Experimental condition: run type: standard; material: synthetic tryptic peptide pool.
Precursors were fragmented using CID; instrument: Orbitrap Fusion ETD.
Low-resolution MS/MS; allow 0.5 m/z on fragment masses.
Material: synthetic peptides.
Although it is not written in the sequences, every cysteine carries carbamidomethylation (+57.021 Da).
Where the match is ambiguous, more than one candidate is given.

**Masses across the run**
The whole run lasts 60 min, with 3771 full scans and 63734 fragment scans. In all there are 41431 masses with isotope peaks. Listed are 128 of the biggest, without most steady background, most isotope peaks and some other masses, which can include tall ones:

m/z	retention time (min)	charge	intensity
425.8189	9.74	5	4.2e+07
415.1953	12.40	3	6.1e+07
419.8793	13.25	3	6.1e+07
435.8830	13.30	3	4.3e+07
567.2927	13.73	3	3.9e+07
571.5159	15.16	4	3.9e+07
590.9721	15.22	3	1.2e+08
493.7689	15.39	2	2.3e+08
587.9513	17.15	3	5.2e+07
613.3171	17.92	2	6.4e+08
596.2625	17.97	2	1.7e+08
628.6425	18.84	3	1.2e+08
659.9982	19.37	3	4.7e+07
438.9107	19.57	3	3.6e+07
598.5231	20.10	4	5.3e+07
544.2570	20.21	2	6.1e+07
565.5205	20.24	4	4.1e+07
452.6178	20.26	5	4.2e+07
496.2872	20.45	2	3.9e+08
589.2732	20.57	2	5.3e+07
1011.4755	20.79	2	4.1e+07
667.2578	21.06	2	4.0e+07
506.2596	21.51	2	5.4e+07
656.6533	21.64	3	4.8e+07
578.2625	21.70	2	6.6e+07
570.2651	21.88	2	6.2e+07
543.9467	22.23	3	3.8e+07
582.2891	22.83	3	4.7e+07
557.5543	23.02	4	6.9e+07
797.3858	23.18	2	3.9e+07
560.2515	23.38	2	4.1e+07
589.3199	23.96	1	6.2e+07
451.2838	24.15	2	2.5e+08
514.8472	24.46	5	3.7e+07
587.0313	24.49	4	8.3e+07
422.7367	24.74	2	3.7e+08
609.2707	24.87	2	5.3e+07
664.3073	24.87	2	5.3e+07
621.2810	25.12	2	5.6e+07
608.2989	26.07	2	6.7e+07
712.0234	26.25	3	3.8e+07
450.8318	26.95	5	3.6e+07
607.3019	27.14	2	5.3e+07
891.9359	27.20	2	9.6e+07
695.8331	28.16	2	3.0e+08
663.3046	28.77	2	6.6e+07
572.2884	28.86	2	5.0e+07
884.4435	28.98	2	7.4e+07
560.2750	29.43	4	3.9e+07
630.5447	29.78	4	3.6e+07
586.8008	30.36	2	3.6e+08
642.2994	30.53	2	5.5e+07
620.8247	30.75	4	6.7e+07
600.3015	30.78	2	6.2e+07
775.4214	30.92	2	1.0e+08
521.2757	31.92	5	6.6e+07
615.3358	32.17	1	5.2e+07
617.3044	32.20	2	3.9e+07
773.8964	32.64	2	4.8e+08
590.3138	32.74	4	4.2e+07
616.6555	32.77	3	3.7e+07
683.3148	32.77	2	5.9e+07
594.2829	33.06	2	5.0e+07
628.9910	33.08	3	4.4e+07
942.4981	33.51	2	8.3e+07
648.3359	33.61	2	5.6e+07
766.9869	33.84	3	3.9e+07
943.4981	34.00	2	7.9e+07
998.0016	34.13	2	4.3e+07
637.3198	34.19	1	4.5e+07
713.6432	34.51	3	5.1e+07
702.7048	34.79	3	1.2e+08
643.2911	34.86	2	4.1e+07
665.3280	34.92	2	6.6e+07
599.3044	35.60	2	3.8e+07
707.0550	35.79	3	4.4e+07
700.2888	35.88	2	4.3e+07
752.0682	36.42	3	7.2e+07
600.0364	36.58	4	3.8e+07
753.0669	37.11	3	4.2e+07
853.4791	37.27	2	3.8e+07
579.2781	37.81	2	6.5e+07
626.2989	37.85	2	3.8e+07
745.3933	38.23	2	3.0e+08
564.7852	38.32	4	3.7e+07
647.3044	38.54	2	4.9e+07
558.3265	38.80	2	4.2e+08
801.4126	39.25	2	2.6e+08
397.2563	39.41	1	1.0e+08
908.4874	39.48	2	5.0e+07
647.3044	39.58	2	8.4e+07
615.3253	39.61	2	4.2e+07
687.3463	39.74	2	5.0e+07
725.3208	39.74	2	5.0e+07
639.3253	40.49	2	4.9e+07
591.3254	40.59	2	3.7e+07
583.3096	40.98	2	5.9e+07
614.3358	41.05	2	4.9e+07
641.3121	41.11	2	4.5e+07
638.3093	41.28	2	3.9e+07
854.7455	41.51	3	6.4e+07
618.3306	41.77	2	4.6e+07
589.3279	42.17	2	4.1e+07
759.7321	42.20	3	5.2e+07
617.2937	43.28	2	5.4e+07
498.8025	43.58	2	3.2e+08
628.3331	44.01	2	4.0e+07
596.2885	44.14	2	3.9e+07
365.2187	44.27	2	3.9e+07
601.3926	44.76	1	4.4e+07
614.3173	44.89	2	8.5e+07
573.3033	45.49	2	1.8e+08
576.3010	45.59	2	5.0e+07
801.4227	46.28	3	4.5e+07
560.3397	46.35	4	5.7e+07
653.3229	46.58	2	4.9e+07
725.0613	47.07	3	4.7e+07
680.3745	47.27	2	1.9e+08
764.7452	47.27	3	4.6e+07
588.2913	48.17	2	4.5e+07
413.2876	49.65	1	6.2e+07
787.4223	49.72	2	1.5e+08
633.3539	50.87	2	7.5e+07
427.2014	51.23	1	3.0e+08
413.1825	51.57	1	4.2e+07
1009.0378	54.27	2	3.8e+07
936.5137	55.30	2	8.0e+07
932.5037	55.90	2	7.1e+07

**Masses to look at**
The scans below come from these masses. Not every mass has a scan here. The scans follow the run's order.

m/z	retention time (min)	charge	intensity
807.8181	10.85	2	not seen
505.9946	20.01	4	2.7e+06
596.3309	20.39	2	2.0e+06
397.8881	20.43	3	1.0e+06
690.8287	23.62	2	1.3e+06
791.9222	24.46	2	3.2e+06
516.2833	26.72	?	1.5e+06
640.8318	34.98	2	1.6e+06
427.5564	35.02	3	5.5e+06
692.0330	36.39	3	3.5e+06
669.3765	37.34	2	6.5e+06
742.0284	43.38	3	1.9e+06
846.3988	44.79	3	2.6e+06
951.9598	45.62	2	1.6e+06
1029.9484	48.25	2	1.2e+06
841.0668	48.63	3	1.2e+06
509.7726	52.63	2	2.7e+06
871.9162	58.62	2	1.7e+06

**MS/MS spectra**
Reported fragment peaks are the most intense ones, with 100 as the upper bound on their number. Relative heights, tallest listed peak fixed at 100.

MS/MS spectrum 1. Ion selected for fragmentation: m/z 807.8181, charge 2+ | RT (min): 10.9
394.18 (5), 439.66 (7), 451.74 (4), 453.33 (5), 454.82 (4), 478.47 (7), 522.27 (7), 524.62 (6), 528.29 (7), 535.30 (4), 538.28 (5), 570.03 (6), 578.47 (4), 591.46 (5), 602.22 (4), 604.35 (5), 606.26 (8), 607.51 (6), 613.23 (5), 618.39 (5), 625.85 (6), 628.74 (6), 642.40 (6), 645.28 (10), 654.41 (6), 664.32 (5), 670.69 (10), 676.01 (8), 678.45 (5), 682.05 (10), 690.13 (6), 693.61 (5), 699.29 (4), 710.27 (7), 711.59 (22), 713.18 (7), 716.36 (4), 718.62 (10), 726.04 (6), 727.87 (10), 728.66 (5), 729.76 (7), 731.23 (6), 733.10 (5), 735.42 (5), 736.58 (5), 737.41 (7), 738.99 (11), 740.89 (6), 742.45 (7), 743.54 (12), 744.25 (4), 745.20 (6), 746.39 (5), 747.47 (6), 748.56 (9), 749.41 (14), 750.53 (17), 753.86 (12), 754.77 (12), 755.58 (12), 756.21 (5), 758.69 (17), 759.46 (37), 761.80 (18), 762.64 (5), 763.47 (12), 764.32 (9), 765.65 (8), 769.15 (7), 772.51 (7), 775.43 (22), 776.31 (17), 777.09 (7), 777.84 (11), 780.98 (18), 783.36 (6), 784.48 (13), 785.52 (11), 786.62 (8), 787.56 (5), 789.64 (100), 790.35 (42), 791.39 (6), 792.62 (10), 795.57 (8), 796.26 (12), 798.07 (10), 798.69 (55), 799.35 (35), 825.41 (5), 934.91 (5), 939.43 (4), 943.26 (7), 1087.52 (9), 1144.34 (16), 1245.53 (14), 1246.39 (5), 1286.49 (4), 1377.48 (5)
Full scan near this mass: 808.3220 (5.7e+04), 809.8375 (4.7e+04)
Best candidate: not identified

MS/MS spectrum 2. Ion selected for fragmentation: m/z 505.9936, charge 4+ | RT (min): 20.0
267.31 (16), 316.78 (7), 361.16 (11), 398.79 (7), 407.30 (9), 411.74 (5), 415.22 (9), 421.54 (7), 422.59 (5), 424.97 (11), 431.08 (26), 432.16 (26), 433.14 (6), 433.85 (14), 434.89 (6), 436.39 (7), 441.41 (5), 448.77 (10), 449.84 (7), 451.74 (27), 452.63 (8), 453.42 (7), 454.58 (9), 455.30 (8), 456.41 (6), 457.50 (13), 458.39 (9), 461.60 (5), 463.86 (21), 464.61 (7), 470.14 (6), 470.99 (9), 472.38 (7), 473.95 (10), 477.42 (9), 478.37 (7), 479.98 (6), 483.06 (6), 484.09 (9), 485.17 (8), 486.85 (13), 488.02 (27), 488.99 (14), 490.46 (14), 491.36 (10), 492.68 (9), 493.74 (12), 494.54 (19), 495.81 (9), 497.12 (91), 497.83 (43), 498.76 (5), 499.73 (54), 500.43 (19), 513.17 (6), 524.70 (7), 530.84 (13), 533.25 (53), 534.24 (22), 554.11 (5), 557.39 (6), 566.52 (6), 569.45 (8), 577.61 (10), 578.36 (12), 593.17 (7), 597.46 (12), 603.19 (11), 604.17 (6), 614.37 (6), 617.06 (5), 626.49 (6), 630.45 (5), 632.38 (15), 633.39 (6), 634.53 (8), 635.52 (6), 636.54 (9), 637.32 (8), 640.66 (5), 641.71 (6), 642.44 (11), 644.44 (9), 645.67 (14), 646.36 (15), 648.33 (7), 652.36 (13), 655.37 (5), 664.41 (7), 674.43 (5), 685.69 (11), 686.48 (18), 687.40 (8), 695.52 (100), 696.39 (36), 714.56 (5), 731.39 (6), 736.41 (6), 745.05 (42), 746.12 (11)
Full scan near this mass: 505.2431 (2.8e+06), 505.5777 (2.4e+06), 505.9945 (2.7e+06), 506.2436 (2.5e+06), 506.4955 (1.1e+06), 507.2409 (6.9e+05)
Best candidate: PVHLSCGDEHSAVVTGNNK
Confidence: 99%
Marked peaks: y4 (432.16) | y5 (533.25) | y6 (632.38) | y7 (731.39) | y11++ (578.36) | b8++ (433.85) | b13++ (695.52) | b14++ (745.05) | b14+++ (497.12) | y4 M+1 (433.14) | y6 M+1 (633.39)

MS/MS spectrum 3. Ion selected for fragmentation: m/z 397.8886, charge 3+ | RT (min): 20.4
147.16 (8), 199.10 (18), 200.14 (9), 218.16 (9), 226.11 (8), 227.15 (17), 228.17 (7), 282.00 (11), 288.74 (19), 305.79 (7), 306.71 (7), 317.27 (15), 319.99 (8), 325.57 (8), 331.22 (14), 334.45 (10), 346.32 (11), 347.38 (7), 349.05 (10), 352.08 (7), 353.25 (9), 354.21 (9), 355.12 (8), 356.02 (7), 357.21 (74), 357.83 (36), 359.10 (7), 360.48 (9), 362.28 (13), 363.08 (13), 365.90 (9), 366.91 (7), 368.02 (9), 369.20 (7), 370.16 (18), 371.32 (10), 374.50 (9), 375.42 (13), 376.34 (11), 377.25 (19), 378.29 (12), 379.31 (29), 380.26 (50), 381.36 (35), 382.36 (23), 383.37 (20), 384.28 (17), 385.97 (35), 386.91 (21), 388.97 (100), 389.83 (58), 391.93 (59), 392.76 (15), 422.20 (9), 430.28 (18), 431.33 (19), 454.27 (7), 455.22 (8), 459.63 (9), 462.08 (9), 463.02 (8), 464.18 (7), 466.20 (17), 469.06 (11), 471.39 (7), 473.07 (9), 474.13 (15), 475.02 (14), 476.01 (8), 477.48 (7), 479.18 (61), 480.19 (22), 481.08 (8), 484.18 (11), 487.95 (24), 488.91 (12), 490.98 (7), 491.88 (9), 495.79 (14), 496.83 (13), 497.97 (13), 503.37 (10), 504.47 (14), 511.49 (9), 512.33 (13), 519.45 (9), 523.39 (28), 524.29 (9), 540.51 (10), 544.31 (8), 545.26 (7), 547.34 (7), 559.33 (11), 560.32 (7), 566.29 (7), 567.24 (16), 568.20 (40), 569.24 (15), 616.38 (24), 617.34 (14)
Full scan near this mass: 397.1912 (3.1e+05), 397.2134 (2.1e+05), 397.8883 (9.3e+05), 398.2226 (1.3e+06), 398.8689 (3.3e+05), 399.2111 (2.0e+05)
Best candidate: AHAAAGPGEVLAK
Confidence: 99%
Marked peaks: y1 (147.16) | y2 (218.16) | y3 (331.22) | y4 (430.28) | y5 (559.33) | y6 (616.38) | y7++ (357.21) | y8++ (385.97) | b5 (422.20) | b6 (479.18) | b7++ (288.74) | b8++ (317.27) | b10++ (431.33) | b11++ (487.95) | b12++ (523.39) | precursor-H2O+++ (391.93) | b6 M+1 (480.19)

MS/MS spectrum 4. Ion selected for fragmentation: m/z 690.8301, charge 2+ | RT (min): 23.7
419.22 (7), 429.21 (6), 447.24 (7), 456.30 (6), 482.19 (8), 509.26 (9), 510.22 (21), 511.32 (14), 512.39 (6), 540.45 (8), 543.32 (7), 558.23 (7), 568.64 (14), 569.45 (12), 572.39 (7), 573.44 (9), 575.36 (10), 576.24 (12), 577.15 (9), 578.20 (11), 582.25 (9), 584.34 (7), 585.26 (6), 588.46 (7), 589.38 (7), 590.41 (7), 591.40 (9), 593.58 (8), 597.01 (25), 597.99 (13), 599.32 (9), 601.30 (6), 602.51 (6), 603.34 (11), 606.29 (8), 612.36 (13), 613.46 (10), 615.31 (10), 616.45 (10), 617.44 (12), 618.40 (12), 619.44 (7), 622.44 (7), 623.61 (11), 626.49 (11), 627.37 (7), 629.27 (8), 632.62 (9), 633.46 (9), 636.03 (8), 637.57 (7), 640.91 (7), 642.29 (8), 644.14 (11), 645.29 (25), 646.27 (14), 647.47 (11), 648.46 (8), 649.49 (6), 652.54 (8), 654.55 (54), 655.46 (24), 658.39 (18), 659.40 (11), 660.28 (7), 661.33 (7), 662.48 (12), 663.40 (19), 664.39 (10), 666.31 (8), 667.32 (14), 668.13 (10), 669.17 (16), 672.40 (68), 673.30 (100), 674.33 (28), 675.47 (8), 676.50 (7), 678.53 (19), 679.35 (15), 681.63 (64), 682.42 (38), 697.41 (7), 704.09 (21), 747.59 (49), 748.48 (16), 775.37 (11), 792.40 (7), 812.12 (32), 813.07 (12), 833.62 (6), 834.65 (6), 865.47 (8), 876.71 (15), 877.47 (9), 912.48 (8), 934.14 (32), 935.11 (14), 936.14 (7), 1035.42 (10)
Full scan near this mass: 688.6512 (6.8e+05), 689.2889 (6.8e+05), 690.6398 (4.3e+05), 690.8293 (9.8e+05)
Best candidate: PEQNHSLNDQAK
Confidence: 80%
Marked peaks: y5 (575.36) | y7 (775.37) | y8 (912.48) | b5 (606.29) | b9 (1035.42) | y5-NH3 (558.23) | b5-NH3 (589.38) | a5 or y10++ (578.20) | precursor-H2O++ (681.63)

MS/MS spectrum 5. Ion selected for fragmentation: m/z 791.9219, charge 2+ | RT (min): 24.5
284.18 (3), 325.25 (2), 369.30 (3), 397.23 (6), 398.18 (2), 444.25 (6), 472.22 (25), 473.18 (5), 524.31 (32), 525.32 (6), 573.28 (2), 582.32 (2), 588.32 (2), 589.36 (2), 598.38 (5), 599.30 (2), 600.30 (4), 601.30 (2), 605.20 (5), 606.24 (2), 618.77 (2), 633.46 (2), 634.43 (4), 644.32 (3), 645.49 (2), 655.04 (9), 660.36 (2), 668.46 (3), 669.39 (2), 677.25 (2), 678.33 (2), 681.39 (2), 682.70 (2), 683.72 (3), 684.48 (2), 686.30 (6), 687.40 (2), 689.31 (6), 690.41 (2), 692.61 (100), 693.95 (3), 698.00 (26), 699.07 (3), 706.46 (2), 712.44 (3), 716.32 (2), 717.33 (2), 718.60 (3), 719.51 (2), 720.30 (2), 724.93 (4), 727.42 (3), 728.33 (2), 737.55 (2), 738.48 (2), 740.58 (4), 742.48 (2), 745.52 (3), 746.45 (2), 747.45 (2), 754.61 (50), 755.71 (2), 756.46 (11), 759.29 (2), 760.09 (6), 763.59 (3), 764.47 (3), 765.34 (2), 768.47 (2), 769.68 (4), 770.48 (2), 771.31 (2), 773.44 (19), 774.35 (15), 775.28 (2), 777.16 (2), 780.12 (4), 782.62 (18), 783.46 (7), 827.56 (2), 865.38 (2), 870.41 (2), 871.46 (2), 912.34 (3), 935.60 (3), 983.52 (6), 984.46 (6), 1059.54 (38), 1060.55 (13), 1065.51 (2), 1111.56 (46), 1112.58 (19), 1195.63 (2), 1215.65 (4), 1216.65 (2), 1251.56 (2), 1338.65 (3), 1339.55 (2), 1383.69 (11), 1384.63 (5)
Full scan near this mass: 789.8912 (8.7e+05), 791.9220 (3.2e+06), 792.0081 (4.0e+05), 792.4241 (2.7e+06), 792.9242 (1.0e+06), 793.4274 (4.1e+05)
Best candidate: AQPARPPPPAQPGEIG
Confidence: 99%
Marked peaks: y5 (472.22) | y6 (600.30) | y11 (1059.54) | y12 (1215.65) | y14 (1383.69) | y14++ (692.61) | y15++ (756.46) | b5 (524.31) | b9 (912.34) | b10 (983.52) | b11 (1111.56) | b14++ (698.00) | b15++ (754.61) | y6-H2O (582.32) | precursor-H2O++ (782.62) | y5 M+1 (473.18) | b5 M+1 (525.32) | y6 M+1 (601.30) | y11 M+1 (1060.55) | b11 M+1 (1112.58) | y12 M+1 (1216.65) | y14 M+1 (1384.63)

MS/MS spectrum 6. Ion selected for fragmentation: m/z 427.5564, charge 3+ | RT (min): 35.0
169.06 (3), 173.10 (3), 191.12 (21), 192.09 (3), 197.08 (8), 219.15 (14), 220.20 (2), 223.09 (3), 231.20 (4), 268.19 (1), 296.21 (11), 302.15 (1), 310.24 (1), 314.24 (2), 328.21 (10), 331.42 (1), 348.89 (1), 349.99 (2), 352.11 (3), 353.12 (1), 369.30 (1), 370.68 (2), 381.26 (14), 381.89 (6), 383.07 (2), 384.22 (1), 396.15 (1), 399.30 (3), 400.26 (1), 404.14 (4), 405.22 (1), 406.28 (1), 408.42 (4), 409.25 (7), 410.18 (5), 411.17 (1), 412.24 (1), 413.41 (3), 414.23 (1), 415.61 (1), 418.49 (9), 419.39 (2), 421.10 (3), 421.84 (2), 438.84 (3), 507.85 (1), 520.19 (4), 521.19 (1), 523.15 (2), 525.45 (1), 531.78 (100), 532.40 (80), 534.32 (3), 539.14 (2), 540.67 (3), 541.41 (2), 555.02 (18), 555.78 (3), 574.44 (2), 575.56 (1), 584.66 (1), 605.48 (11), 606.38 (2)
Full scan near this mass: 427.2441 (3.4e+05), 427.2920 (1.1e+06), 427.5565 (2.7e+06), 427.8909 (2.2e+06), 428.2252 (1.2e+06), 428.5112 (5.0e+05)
Best candidate: AFWDVHRPVPG
Confidence: 99%
Marked peaks: y2 (173.10) | y7++ (381.26) | y8++ (438.84) | y9++ (531.78) | y10++ (605.48) | b2 (219.15) | b4 (520.19) | b9++ (555.02) | a2 (191.12) | b4 M+1 (521.19)

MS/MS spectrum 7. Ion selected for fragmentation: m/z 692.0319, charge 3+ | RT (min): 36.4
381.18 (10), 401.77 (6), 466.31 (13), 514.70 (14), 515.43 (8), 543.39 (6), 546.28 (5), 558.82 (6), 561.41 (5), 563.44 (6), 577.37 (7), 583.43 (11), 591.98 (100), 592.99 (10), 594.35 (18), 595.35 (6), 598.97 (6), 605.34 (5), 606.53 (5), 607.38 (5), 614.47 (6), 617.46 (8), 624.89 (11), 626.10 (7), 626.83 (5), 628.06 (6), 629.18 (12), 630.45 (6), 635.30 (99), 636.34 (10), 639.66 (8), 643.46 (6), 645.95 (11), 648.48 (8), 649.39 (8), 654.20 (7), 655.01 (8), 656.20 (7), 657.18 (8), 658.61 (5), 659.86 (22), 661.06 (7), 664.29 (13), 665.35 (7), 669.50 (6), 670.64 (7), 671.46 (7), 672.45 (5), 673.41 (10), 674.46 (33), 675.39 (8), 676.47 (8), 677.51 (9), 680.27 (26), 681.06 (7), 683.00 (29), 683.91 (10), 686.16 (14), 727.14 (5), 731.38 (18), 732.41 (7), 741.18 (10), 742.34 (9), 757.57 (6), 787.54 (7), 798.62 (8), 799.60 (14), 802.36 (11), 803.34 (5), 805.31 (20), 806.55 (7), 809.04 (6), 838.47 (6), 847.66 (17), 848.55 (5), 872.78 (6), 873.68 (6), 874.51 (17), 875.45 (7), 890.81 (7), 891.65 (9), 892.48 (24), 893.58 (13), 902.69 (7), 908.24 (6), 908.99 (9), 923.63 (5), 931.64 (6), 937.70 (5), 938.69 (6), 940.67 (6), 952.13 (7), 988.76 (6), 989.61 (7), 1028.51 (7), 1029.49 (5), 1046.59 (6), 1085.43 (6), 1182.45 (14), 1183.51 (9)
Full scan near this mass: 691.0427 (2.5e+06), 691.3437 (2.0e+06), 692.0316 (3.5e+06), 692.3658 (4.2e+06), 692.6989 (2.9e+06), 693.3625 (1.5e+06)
Best candidate: PPVSPLTLSPGPEAHQGFSR
Confidence: 99%
Marked peaks: y4 (466.31) | y5 (594.35) | y6 (731.38) | y7 (802.36) | y10 (1085.43) | y11 (1182.45) | y11++ (591.98) | y12++ (635.30) | y16++ (847.66) | y19+++ (659.86) | b4 (381.18) | b9 (892.48) | b10 (989.61) | b11 (1046.59) | b15++ (741.18) | b7-H2O (674.46) | b9-H2O (874.51) | y9++ or b11-H2O++ (514.70) | b8 or b16++ (805.31) | precursor-H2O+++ (686.16) | y5 M+1 (595.35) | b7-H2O M+1 (675.39) | y6 M+1 (732.41) | y7 M+1 (803.34) | b9-H2O M+1 (875.45) | b9 M+1 (893.58) | y11 M+1 (1183.51)

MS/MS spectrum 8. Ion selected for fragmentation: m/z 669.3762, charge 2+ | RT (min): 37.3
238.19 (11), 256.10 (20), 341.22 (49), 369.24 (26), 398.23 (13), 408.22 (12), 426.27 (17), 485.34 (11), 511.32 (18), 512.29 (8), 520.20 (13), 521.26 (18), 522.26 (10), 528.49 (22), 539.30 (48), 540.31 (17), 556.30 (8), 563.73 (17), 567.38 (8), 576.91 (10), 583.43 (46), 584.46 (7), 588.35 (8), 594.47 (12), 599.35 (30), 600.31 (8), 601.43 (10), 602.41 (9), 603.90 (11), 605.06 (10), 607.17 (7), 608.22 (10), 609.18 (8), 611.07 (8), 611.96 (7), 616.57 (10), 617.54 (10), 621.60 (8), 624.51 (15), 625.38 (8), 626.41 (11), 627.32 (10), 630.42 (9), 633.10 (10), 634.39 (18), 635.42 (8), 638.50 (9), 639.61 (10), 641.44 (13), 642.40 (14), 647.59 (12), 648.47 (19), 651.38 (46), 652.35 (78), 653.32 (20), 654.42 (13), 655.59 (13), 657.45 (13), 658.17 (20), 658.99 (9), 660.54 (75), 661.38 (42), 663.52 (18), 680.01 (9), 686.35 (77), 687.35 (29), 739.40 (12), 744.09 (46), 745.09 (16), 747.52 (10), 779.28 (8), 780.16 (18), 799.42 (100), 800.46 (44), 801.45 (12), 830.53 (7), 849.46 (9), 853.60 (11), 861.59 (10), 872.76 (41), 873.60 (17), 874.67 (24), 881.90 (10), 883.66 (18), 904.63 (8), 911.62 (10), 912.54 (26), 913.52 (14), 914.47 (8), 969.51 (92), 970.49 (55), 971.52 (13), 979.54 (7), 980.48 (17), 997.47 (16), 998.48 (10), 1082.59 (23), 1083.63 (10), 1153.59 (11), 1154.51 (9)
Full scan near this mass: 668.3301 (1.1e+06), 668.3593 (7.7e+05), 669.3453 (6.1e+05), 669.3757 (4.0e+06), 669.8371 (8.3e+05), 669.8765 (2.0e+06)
Best candidate: PSALGILSNSGPPK
Confidence: 99%
Marked peaks: y3 (341.22) | y4 (398.23) | y6 (599.35) | y7 (686.35) | y8 (799.42) | y9 (912.54) | y10 (969.51) | y11 (1082.59) | y12 (1153.59) | b3 (256.10) | b4 (369.24) | b5 (426.27) | b6 (539.30) | b7 (652.35) | b8 (739.40) | b11 (997.47) | b3-H2O (238.19) | b5-H2O (408.22) | b6-H2O (521.26) | b7-H2O (634.39) | b11-H2O (979.54) | b11-NH3 (980.48) | a6 (511.32) | y5 or y10++ (485.34) | precursor-H2O++ (660.54) | b6 M+1 (540.31) | y6 M+1 (600.31) | b7-H2O M+1 (635.42) | b7 M+1 (653.32) | y7 M+1 (687.35) | y8 M+1 (800.46) | y9 M+1 (913.52) | y10 M+1 (970.49) | b11 M+1 (998.48) | y11 M+1 (1083.63) | y12 M+1 (1154.51)

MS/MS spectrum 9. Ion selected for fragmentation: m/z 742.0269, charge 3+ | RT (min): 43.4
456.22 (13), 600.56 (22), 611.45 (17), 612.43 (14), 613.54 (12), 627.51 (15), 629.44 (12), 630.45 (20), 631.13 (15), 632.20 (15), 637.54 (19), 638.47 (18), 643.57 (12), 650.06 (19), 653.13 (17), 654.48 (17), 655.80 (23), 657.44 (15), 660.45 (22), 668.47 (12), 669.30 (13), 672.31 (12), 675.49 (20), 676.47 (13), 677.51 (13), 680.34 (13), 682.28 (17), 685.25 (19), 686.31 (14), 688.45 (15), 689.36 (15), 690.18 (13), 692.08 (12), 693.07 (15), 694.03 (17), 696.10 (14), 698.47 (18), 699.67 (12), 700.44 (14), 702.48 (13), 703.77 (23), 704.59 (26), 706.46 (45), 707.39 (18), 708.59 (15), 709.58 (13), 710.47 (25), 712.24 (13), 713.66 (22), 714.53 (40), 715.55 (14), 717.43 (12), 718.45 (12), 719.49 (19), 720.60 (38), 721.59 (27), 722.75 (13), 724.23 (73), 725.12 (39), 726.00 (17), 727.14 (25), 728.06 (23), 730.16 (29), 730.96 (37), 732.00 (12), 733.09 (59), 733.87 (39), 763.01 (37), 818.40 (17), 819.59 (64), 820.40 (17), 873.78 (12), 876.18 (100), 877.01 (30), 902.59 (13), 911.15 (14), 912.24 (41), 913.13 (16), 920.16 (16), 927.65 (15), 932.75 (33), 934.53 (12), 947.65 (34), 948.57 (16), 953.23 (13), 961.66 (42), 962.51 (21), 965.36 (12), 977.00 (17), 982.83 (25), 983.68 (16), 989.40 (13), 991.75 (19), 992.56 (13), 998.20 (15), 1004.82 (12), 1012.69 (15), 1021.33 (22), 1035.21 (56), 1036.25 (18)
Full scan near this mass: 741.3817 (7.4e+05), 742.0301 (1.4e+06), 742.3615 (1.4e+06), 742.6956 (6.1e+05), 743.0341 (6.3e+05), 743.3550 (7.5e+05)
Best candidate: SGDTLLLLHHGDFSAEEVFH
Confidence: 99%
Marked peaks: y7 (818.40) | y8 (965.36) | y12++ (706.46) | y13++ (763.01) | y14++ (819.59) | y15++ (876.18) | y16++ (932.75) | b7 (700.44) | b12++ (630.45) | b17++ (912.24) | b18++ (961.66) | b19++ (1035.21)

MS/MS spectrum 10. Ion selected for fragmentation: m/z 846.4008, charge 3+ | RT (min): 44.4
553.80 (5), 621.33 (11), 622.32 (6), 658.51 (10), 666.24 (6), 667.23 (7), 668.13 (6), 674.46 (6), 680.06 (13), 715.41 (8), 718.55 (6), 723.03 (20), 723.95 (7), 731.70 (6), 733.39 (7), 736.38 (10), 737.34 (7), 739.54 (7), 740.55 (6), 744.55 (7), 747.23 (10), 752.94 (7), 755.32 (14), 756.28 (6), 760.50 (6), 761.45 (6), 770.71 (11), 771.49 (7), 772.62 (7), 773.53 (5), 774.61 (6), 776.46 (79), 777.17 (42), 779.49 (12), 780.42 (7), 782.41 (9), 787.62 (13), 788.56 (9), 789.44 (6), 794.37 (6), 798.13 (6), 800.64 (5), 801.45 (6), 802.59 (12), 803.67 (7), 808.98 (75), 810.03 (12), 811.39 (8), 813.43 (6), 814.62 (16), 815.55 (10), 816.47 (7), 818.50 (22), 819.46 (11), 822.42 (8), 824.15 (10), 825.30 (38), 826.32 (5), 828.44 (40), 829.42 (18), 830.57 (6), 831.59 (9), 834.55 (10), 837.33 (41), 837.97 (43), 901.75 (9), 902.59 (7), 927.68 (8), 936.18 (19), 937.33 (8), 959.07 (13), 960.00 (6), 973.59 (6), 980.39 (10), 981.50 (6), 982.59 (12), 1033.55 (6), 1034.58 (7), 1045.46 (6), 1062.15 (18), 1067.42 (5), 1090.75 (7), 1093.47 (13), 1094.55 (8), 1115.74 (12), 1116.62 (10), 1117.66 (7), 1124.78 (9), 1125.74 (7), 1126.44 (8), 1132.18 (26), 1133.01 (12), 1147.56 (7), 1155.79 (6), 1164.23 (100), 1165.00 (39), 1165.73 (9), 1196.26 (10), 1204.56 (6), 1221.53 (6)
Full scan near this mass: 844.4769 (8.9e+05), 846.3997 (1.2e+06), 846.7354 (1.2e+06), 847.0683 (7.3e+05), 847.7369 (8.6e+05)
Best candidate: LPPPM[Oxidation]DCPAALHQLMLDCWQK
Confidence: 99%
Marked peaks: y4 (621.33) | y7 (980.39) | y8 (1093.47) | y9 (1221.53) | y10++ (680.06) | y15++ (936.18) | y18++ (1115.74) | y19++ (1164.23) | y19+++ (776.46) | y20+++ (808.98) | b6 (667.23) | b13++ (723.03) | b14++ (779.49) | b16++ (901.75) | b17++ (959.07) | b19++ (1132.18) | b20++ (1196.26) | y5 or y11++ (736.38) | y4 M+1 (622.32) | y7 M+1 (981.50) | y8 M+1 (1094.55)

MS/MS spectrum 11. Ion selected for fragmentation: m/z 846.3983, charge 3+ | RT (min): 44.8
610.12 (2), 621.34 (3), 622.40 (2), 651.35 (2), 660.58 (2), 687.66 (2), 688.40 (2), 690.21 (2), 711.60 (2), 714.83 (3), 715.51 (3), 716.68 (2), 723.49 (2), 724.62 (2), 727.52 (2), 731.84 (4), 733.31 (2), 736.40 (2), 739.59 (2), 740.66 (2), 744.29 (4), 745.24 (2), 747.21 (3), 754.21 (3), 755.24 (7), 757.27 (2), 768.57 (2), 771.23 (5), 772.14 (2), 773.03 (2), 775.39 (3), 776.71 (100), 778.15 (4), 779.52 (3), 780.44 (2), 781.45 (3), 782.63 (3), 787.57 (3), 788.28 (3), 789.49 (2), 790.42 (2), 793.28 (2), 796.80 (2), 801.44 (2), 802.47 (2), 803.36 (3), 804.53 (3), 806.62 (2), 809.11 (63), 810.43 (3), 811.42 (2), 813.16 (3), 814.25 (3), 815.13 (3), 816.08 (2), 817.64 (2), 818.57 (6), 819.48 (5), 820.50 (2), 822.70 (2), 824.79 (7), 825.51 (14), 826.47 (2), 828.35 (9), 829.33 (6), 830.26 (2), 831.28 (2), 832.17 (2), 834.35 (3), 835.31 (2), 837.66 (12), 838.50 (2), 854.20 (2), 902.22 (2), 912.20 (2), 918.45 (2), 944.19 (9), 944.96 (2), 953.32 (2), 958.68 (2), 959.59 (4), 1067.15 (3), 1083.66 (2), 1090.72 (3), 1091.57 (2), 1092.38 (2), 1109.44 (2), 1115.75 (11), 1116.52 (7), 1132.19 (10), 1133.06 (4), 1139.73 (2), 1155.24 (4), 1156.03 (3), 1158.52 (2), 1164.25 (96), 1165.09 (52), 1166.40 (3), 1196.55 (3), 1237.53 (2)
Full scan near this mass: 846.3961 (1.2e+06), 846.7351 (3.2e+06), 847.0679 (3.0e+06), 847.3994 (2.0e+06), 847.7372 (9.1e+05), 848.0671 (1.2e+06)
Same precursor as scan 10 and at about the same time. A modification may sit on another residue here, which would move the fragments between the two sites. The peaks in common include scan 10's b19++, y4, y18++, y19++, y19+++ and y20+++.
Best candidate: LPPPMDCPAALHQLM[Oxidation]LDCWQK
Confidence: 99%
Marked peaks: y4 (621.34) | y8 (1109.44) | y15++ (944.19) | y18++ (1115.75) | y19++ (1164.25) | y19+++ (776.71) | y20+++ (809.11) | b6 (651.35) | b19++ (1132.19) | y4 M+1 (622.40)

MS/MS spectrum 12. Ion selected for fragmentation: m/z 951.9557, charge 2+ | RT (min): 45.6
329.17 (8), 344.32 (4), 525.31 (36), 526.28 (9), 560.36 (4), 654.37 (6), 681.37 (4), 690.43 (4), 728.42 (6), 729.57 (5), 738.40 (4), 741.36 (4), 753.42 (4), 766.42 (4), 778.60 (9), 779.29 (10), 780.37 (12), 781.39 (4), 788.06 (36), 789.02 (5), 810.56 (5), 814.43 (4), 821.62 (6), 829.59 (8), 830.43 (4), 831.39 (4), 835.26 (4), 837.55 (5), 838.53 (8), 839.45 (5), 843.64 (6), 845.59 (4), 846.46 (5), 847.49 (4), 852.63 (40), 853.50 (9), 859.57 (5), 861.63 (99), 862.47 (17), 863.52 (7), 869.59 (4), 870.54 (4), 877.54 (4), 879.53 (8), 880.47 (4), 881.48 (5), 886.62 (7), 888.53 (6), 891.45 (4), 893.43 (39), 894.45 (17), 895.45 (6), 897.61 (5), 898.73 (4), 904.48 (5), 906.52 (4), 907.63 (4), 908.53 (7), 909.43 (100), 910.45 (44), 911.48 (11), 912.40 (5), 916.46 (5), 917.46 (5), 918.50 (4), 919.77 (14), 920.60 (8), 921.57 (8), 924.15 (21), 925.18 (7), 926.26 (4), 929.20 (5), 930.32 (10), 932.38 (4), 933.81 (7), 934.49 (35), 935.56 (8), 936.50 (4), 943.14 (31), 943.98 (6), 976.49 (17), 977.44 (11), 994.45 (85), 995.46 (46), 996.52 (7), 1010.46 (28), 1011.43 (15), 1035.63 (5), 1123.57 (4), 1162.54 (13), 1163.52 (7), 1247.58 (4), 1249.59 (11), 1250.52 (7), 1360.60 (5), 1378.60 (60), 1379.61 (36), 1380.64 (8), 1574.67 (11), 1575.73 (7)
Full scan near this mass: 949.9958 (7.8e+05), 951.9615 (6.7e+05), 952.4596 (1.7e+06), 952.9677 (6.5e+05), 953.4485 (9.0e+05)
Best candidate: DPSETHILTPASEPVFY
Confidence: 90%
Marked peaks: y2 (329.17) | y4 (525.31) | y5 (654.37) | y6 (741.36) | y8 (909.43) | y9 (1010.46) | y10 (1123.57) | b7 (780.37) | b8 (893.43) | b9 (994.45) | b11 (1162.54) | b12 (1249.59) | b13 (1378.60) | b15 (1574.67) | b15++ (788.06) | b16++ (861.63) | y8-H2O (891.45) | b9-H2O (976.49) | b13-H2O (1360.60) | precursor-H2O++ (943.14) | y4 M+1 (526.28) | b7 M+1 (781.39) | y8 M+1 (910.45) | b9-H2O M+1 (977.44) | b9 M+1 (995.46) | y9 M+1 (1011.43) | b11 M+1 (1163.52) | b12 M+1 (1250.52) | b13 M+1 (1379.61) | b15 M+1 (1575.73)

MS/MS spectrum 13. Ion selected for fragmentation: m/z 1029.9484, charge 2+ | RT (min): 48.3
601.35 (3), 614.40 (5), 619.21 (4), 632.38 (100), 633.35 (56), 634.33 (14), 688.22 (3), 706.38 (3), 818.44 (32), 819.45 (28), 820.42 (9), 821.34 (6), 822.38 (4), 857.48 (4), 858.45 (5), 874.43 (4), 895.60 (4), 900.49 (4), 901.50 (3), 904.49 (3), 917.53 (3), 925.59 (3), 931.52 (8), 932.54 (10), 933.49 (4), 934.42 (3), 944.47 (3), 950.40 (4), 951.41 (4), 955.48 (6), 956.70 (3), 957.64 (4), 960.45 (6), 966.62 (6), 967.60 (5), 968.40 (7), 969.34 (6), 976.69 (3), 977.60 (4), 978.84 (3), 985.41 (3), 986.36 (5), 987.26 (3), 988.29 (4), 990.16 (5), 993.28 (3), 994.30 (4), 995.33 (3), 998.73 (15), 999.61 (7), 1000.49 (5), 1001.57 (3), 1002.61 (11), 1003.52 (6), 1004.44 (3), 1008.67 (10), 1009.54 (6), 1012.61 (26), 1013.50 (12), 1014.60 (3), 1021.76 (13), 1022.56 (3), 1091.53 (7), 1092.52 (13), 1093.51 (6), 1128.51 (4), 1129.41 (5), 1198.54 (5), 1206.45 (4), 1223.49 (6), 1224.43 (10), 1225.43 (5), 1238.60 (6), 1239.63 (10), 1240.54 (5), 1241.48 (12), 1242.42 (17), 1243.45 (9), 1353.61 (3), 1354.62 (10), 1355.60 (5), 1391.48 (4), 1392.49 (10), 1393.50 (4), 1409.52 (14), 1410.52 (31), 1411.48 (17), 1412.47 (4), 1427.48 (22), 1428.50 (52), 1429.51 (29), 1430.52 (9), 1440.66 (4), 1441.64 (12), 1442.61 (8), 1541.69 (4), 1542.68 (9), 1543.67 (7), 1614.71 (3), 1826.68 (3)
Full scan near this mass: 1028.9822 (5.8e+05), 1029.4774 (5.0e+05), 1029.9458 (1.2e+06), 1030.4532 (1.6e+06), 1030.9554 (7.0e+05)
Best candidate: DDDTATSDFCLWPSTLSK
Confidence: 99%
Marked peaks: y6 (632.38) | y7 (818.44) | y8 (931.52) | y9 (1091.53) | y10 (1238.60) | y11 (1353.61) | y12 (1440.66) | y13 (1541.69) | b6 (619.21) | b7 (706.38) | b9 (968.40) | b10 (1128.51) | b11 (1241.48) | b12 (1427.48) | y6-H2O (614.40) | b6-H2O (601.35) | b7-H2O (688.22) | b9-H2O (950.40) | b11-H2O (1223.49) | b12-H2O (1409.52) | precursor-NH3++ (1021.76)

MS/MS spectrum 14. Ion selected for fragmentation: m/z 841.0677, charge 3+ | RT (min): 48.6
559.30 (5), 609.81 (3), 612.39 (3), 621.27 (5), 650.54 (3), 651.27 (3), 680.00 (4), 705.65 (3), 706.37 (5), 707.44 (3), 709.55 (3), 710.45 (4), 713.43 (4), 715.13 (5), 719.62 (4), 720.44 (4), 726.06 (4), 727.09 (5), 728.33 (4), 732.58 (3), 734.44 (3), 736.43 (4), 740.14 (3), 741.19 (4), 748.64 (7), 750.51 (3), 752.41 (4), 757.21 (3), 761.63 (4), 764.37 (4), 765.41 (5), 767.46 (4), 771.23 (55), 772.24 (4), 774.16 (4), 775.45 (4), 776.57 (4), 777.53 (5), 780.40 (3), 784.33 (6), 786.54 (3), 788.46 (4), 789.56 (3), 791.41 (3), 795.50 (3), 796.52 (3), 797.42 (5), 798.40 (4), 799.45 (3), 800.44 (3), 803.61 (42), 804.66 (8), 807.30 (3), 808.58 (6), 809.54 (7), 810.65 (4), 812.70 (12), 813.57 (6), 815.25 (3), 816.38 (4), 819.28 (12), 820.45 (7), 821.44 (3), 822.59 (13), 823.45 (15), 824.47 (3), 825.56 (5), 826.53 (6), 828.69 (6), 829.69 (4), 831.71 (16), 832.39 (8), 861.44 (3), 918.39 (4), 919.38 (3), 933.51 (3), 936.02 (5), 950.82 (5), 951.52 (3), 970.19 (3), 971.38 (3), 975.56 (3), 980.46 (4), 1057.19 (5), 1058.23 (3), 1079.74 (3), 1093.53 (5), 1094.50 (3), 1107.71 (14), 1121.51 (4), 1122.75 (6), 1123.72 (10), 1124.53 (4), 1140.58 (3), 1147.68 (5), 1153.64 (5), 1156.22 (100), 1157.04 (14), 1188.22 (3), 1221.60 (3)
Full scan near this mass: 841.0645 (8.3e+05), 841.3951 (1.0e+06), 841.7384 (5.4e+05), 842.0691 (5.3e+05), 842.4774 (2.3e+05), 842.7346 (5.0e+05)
Compared with scan 11, the neutral mass is about 15.99 Da lighter. The peaks in common include scan 11's y4. Moved by the same mass, divided by the ion's charge: scan 11's b19++ to 1123.72, y8 to 1093.53, y18++ to 1107.71, y19++ to 1156.22, y20+++ to 803.61.
Best candidate: LPPPMDCPAALHQLMLDCWQK
Confidence: 99%
Marked peaks: y4 (621.27) | y7 (980.46) | y8 (1093.53) | y9 (1221.60) | y18++ (1107.71) | y19++ (1156.22) | y20+++ (803.61) | b19++ (1123.72) | y19+++ or b14++ (771.23) | y8 M+1 (1094.50)

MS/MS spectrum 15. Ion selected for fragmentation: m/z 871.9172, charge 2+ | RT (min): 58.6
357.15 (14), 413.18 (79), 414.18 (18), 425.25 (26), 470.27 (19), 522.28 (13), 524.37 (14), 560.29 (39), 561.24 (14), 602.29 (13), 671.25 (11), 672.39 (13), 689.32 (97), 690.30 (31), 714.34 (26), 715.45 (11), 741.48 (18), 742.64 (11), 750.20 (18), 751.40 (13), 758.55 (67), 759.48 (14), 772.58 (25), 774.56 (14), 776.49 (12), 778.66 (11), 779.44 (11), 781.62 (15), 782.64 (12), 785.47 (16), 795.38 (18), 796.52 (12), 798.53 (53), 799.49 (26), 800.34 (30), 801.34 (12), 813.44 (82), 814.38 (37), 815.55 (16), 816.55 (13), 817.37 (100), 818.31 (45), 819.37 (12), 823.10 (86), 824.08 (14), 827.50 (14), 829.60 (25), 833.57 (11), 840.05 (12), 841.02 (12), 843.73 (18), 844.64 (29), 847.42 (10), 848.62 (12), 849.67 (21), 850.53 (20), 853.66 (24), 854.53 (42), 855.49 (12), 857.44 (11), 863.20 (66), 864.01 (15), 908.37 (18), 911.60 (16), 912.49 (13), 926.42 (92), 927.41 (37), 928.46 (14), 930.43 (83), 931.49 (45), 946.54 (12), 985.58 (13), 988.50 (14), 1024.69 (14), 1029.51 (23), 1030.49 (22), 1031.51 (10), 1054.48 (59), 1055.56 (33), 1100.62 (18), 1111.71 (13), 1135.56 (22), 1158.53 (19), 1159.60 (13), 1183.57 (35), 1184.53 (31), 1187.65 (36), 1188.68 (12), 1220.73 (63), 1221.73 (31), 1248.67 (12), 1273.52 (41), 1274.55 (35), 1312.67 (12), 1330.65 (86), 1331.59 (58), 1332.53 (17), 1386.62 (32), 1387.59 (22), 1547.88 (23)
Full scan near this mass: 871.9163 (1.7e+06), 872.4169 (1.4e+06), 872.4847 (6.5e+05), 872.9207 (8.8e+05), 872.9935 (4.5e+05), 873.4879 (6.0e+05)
Best candidate: DAGLLDEVIQEFHQE
Confidence: 99%
Marked peaks: y3 (413.18) | y4 (560.29) | y5 (689.32) | y6 (817.37) | y7 (930.43) | y8 (1029.51) | y9 (1158.53) | y10 (1273.52) | y11 (1386.62) | b4 (357.15) | b5 (470.27) | b7 (714.34) | b8 (813.44) | b9 (926.42) | b10 (1054.48) | b11 (1183.57) | b12 (1330.65) | b14++ (798.53) | y5-H2O (671.25) | y6-NH3 (800.34) | b8-H2O (795.38) | b9-H2O (908.37) | b12-H2O (1312.67) | precursor-H2O++ (863.20) | y3 M+1 (414.18) | y4 M+1 (561.24) | y5 M+1 (690.30) | b7 M+1 (715.45) | y6-NH3 M+1 (801.34) | b8 M+1 (814.38) | y6 M+1 (818.31) | b9 M+1 (927.41) | y7 M+1 (931.49) | b10 M+1 (1055.56) | y9 M+1 (1159.60) | b11 M+1 (1184.53) | y10 M+1 (1274.55) | b12 M+1 (1331.59) | y11 M+1 (1387.59)

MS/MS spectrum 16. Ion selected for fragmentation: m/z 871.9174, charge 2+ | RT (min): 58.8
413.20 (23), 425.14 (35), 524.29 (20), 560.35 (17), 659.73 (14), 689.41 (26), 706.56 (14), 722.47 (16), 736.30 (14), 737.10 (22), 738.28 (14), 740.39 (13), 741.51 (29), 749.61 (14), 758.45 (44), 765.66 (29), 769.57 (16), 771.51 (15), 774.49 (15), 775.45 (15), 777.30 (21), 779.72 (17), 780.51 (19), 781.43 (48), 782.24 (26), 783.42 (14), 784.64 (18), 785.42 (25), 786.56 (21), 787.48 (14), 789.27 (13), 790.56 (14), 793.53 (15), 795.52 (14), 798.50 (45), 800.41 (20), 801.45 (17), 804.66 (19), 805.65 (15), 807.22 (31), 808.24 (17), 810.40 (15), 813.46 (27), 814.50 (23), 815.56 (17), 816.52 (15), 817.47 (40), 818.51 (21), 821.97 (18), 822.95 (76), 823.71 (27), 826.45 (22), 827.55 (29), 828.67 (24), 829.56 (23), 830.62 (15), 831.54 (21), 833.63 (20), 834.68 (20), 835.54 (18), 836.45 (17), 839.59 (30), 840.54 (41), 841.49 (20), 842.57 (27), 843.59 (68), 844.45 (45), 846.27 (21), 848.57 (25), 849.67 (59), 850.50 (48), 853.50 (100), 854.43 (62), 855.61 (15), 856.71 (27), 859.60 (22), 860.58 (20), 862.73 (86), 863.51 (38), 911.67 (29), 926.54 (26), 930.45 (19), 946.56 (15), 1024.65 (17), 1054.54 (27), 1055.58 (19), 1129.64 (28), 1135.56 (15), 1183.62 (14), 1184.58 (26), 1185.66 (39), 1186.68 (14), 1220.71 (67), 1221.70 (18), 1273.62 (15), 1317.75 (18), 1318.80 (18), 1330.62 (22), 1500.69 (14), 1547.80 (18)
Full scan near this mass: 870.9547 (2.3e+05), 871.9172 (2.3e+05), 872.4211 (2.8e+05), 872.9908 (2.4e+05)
Same precursor as scan 15 and at about the same time. The peaks in common include scan 15's b12, b14++, y3, y4, y5, y6, y7 and y10.
Best candidate: DAGLLDEVIQEFHQE
Confidence: 99%
Marked peaks: y3 (413.20) | y4 (560.35) | y5 (689.41) | y6 (817.47) | y7 (930.45) | y10 (1273.62) | b8 (813.46) | b9 (926.54) | b10 (1054.54) | b11 (1183.62) | b12 (1330.62) | b14++ (798.50) | precursor-H2O++ (862.73) | y6 M+1 (818.51) | b10 M+1 (1055.58)

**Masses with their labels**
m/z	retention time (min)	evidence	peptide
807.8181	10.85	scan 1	unknown
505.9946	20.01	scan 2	PVHLSCGDEHSAVVTGNNK
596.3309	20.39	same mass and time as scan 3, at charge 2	AHAAAGPGEVLAK
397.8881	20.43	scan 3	AHAAAGPGEVLAK
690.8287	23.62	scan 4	PEQNHSLNDQAK (uncertain)
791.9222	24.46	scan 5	AQPARPPPPAQPGEIG
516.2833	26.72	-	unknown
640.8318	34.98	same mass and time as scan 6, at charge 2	AFWDVHRPVPG
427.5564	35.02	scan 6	AFWDVHRPVPG
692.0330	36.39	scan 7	PPVSPLTLSPGPEAHQGFSR
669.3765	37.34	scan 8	PSALGILSNSGPPK
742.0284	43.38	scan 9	SGDTLLLLHHGDFSAEEVFH
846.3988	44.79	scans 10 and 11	LPPPMDCPAALHQLM[Oxidation]LDCWQK
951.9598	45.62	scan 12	DPSETHILTPASEPVFY
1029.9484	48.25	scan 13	DDDTATSDFCLWPSTLSK
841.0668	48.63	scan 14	LPPPMDCPAALHQLMLDCWQK
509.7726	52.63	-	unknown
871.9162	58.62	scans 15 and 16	DAGLLDEVIQEFHQE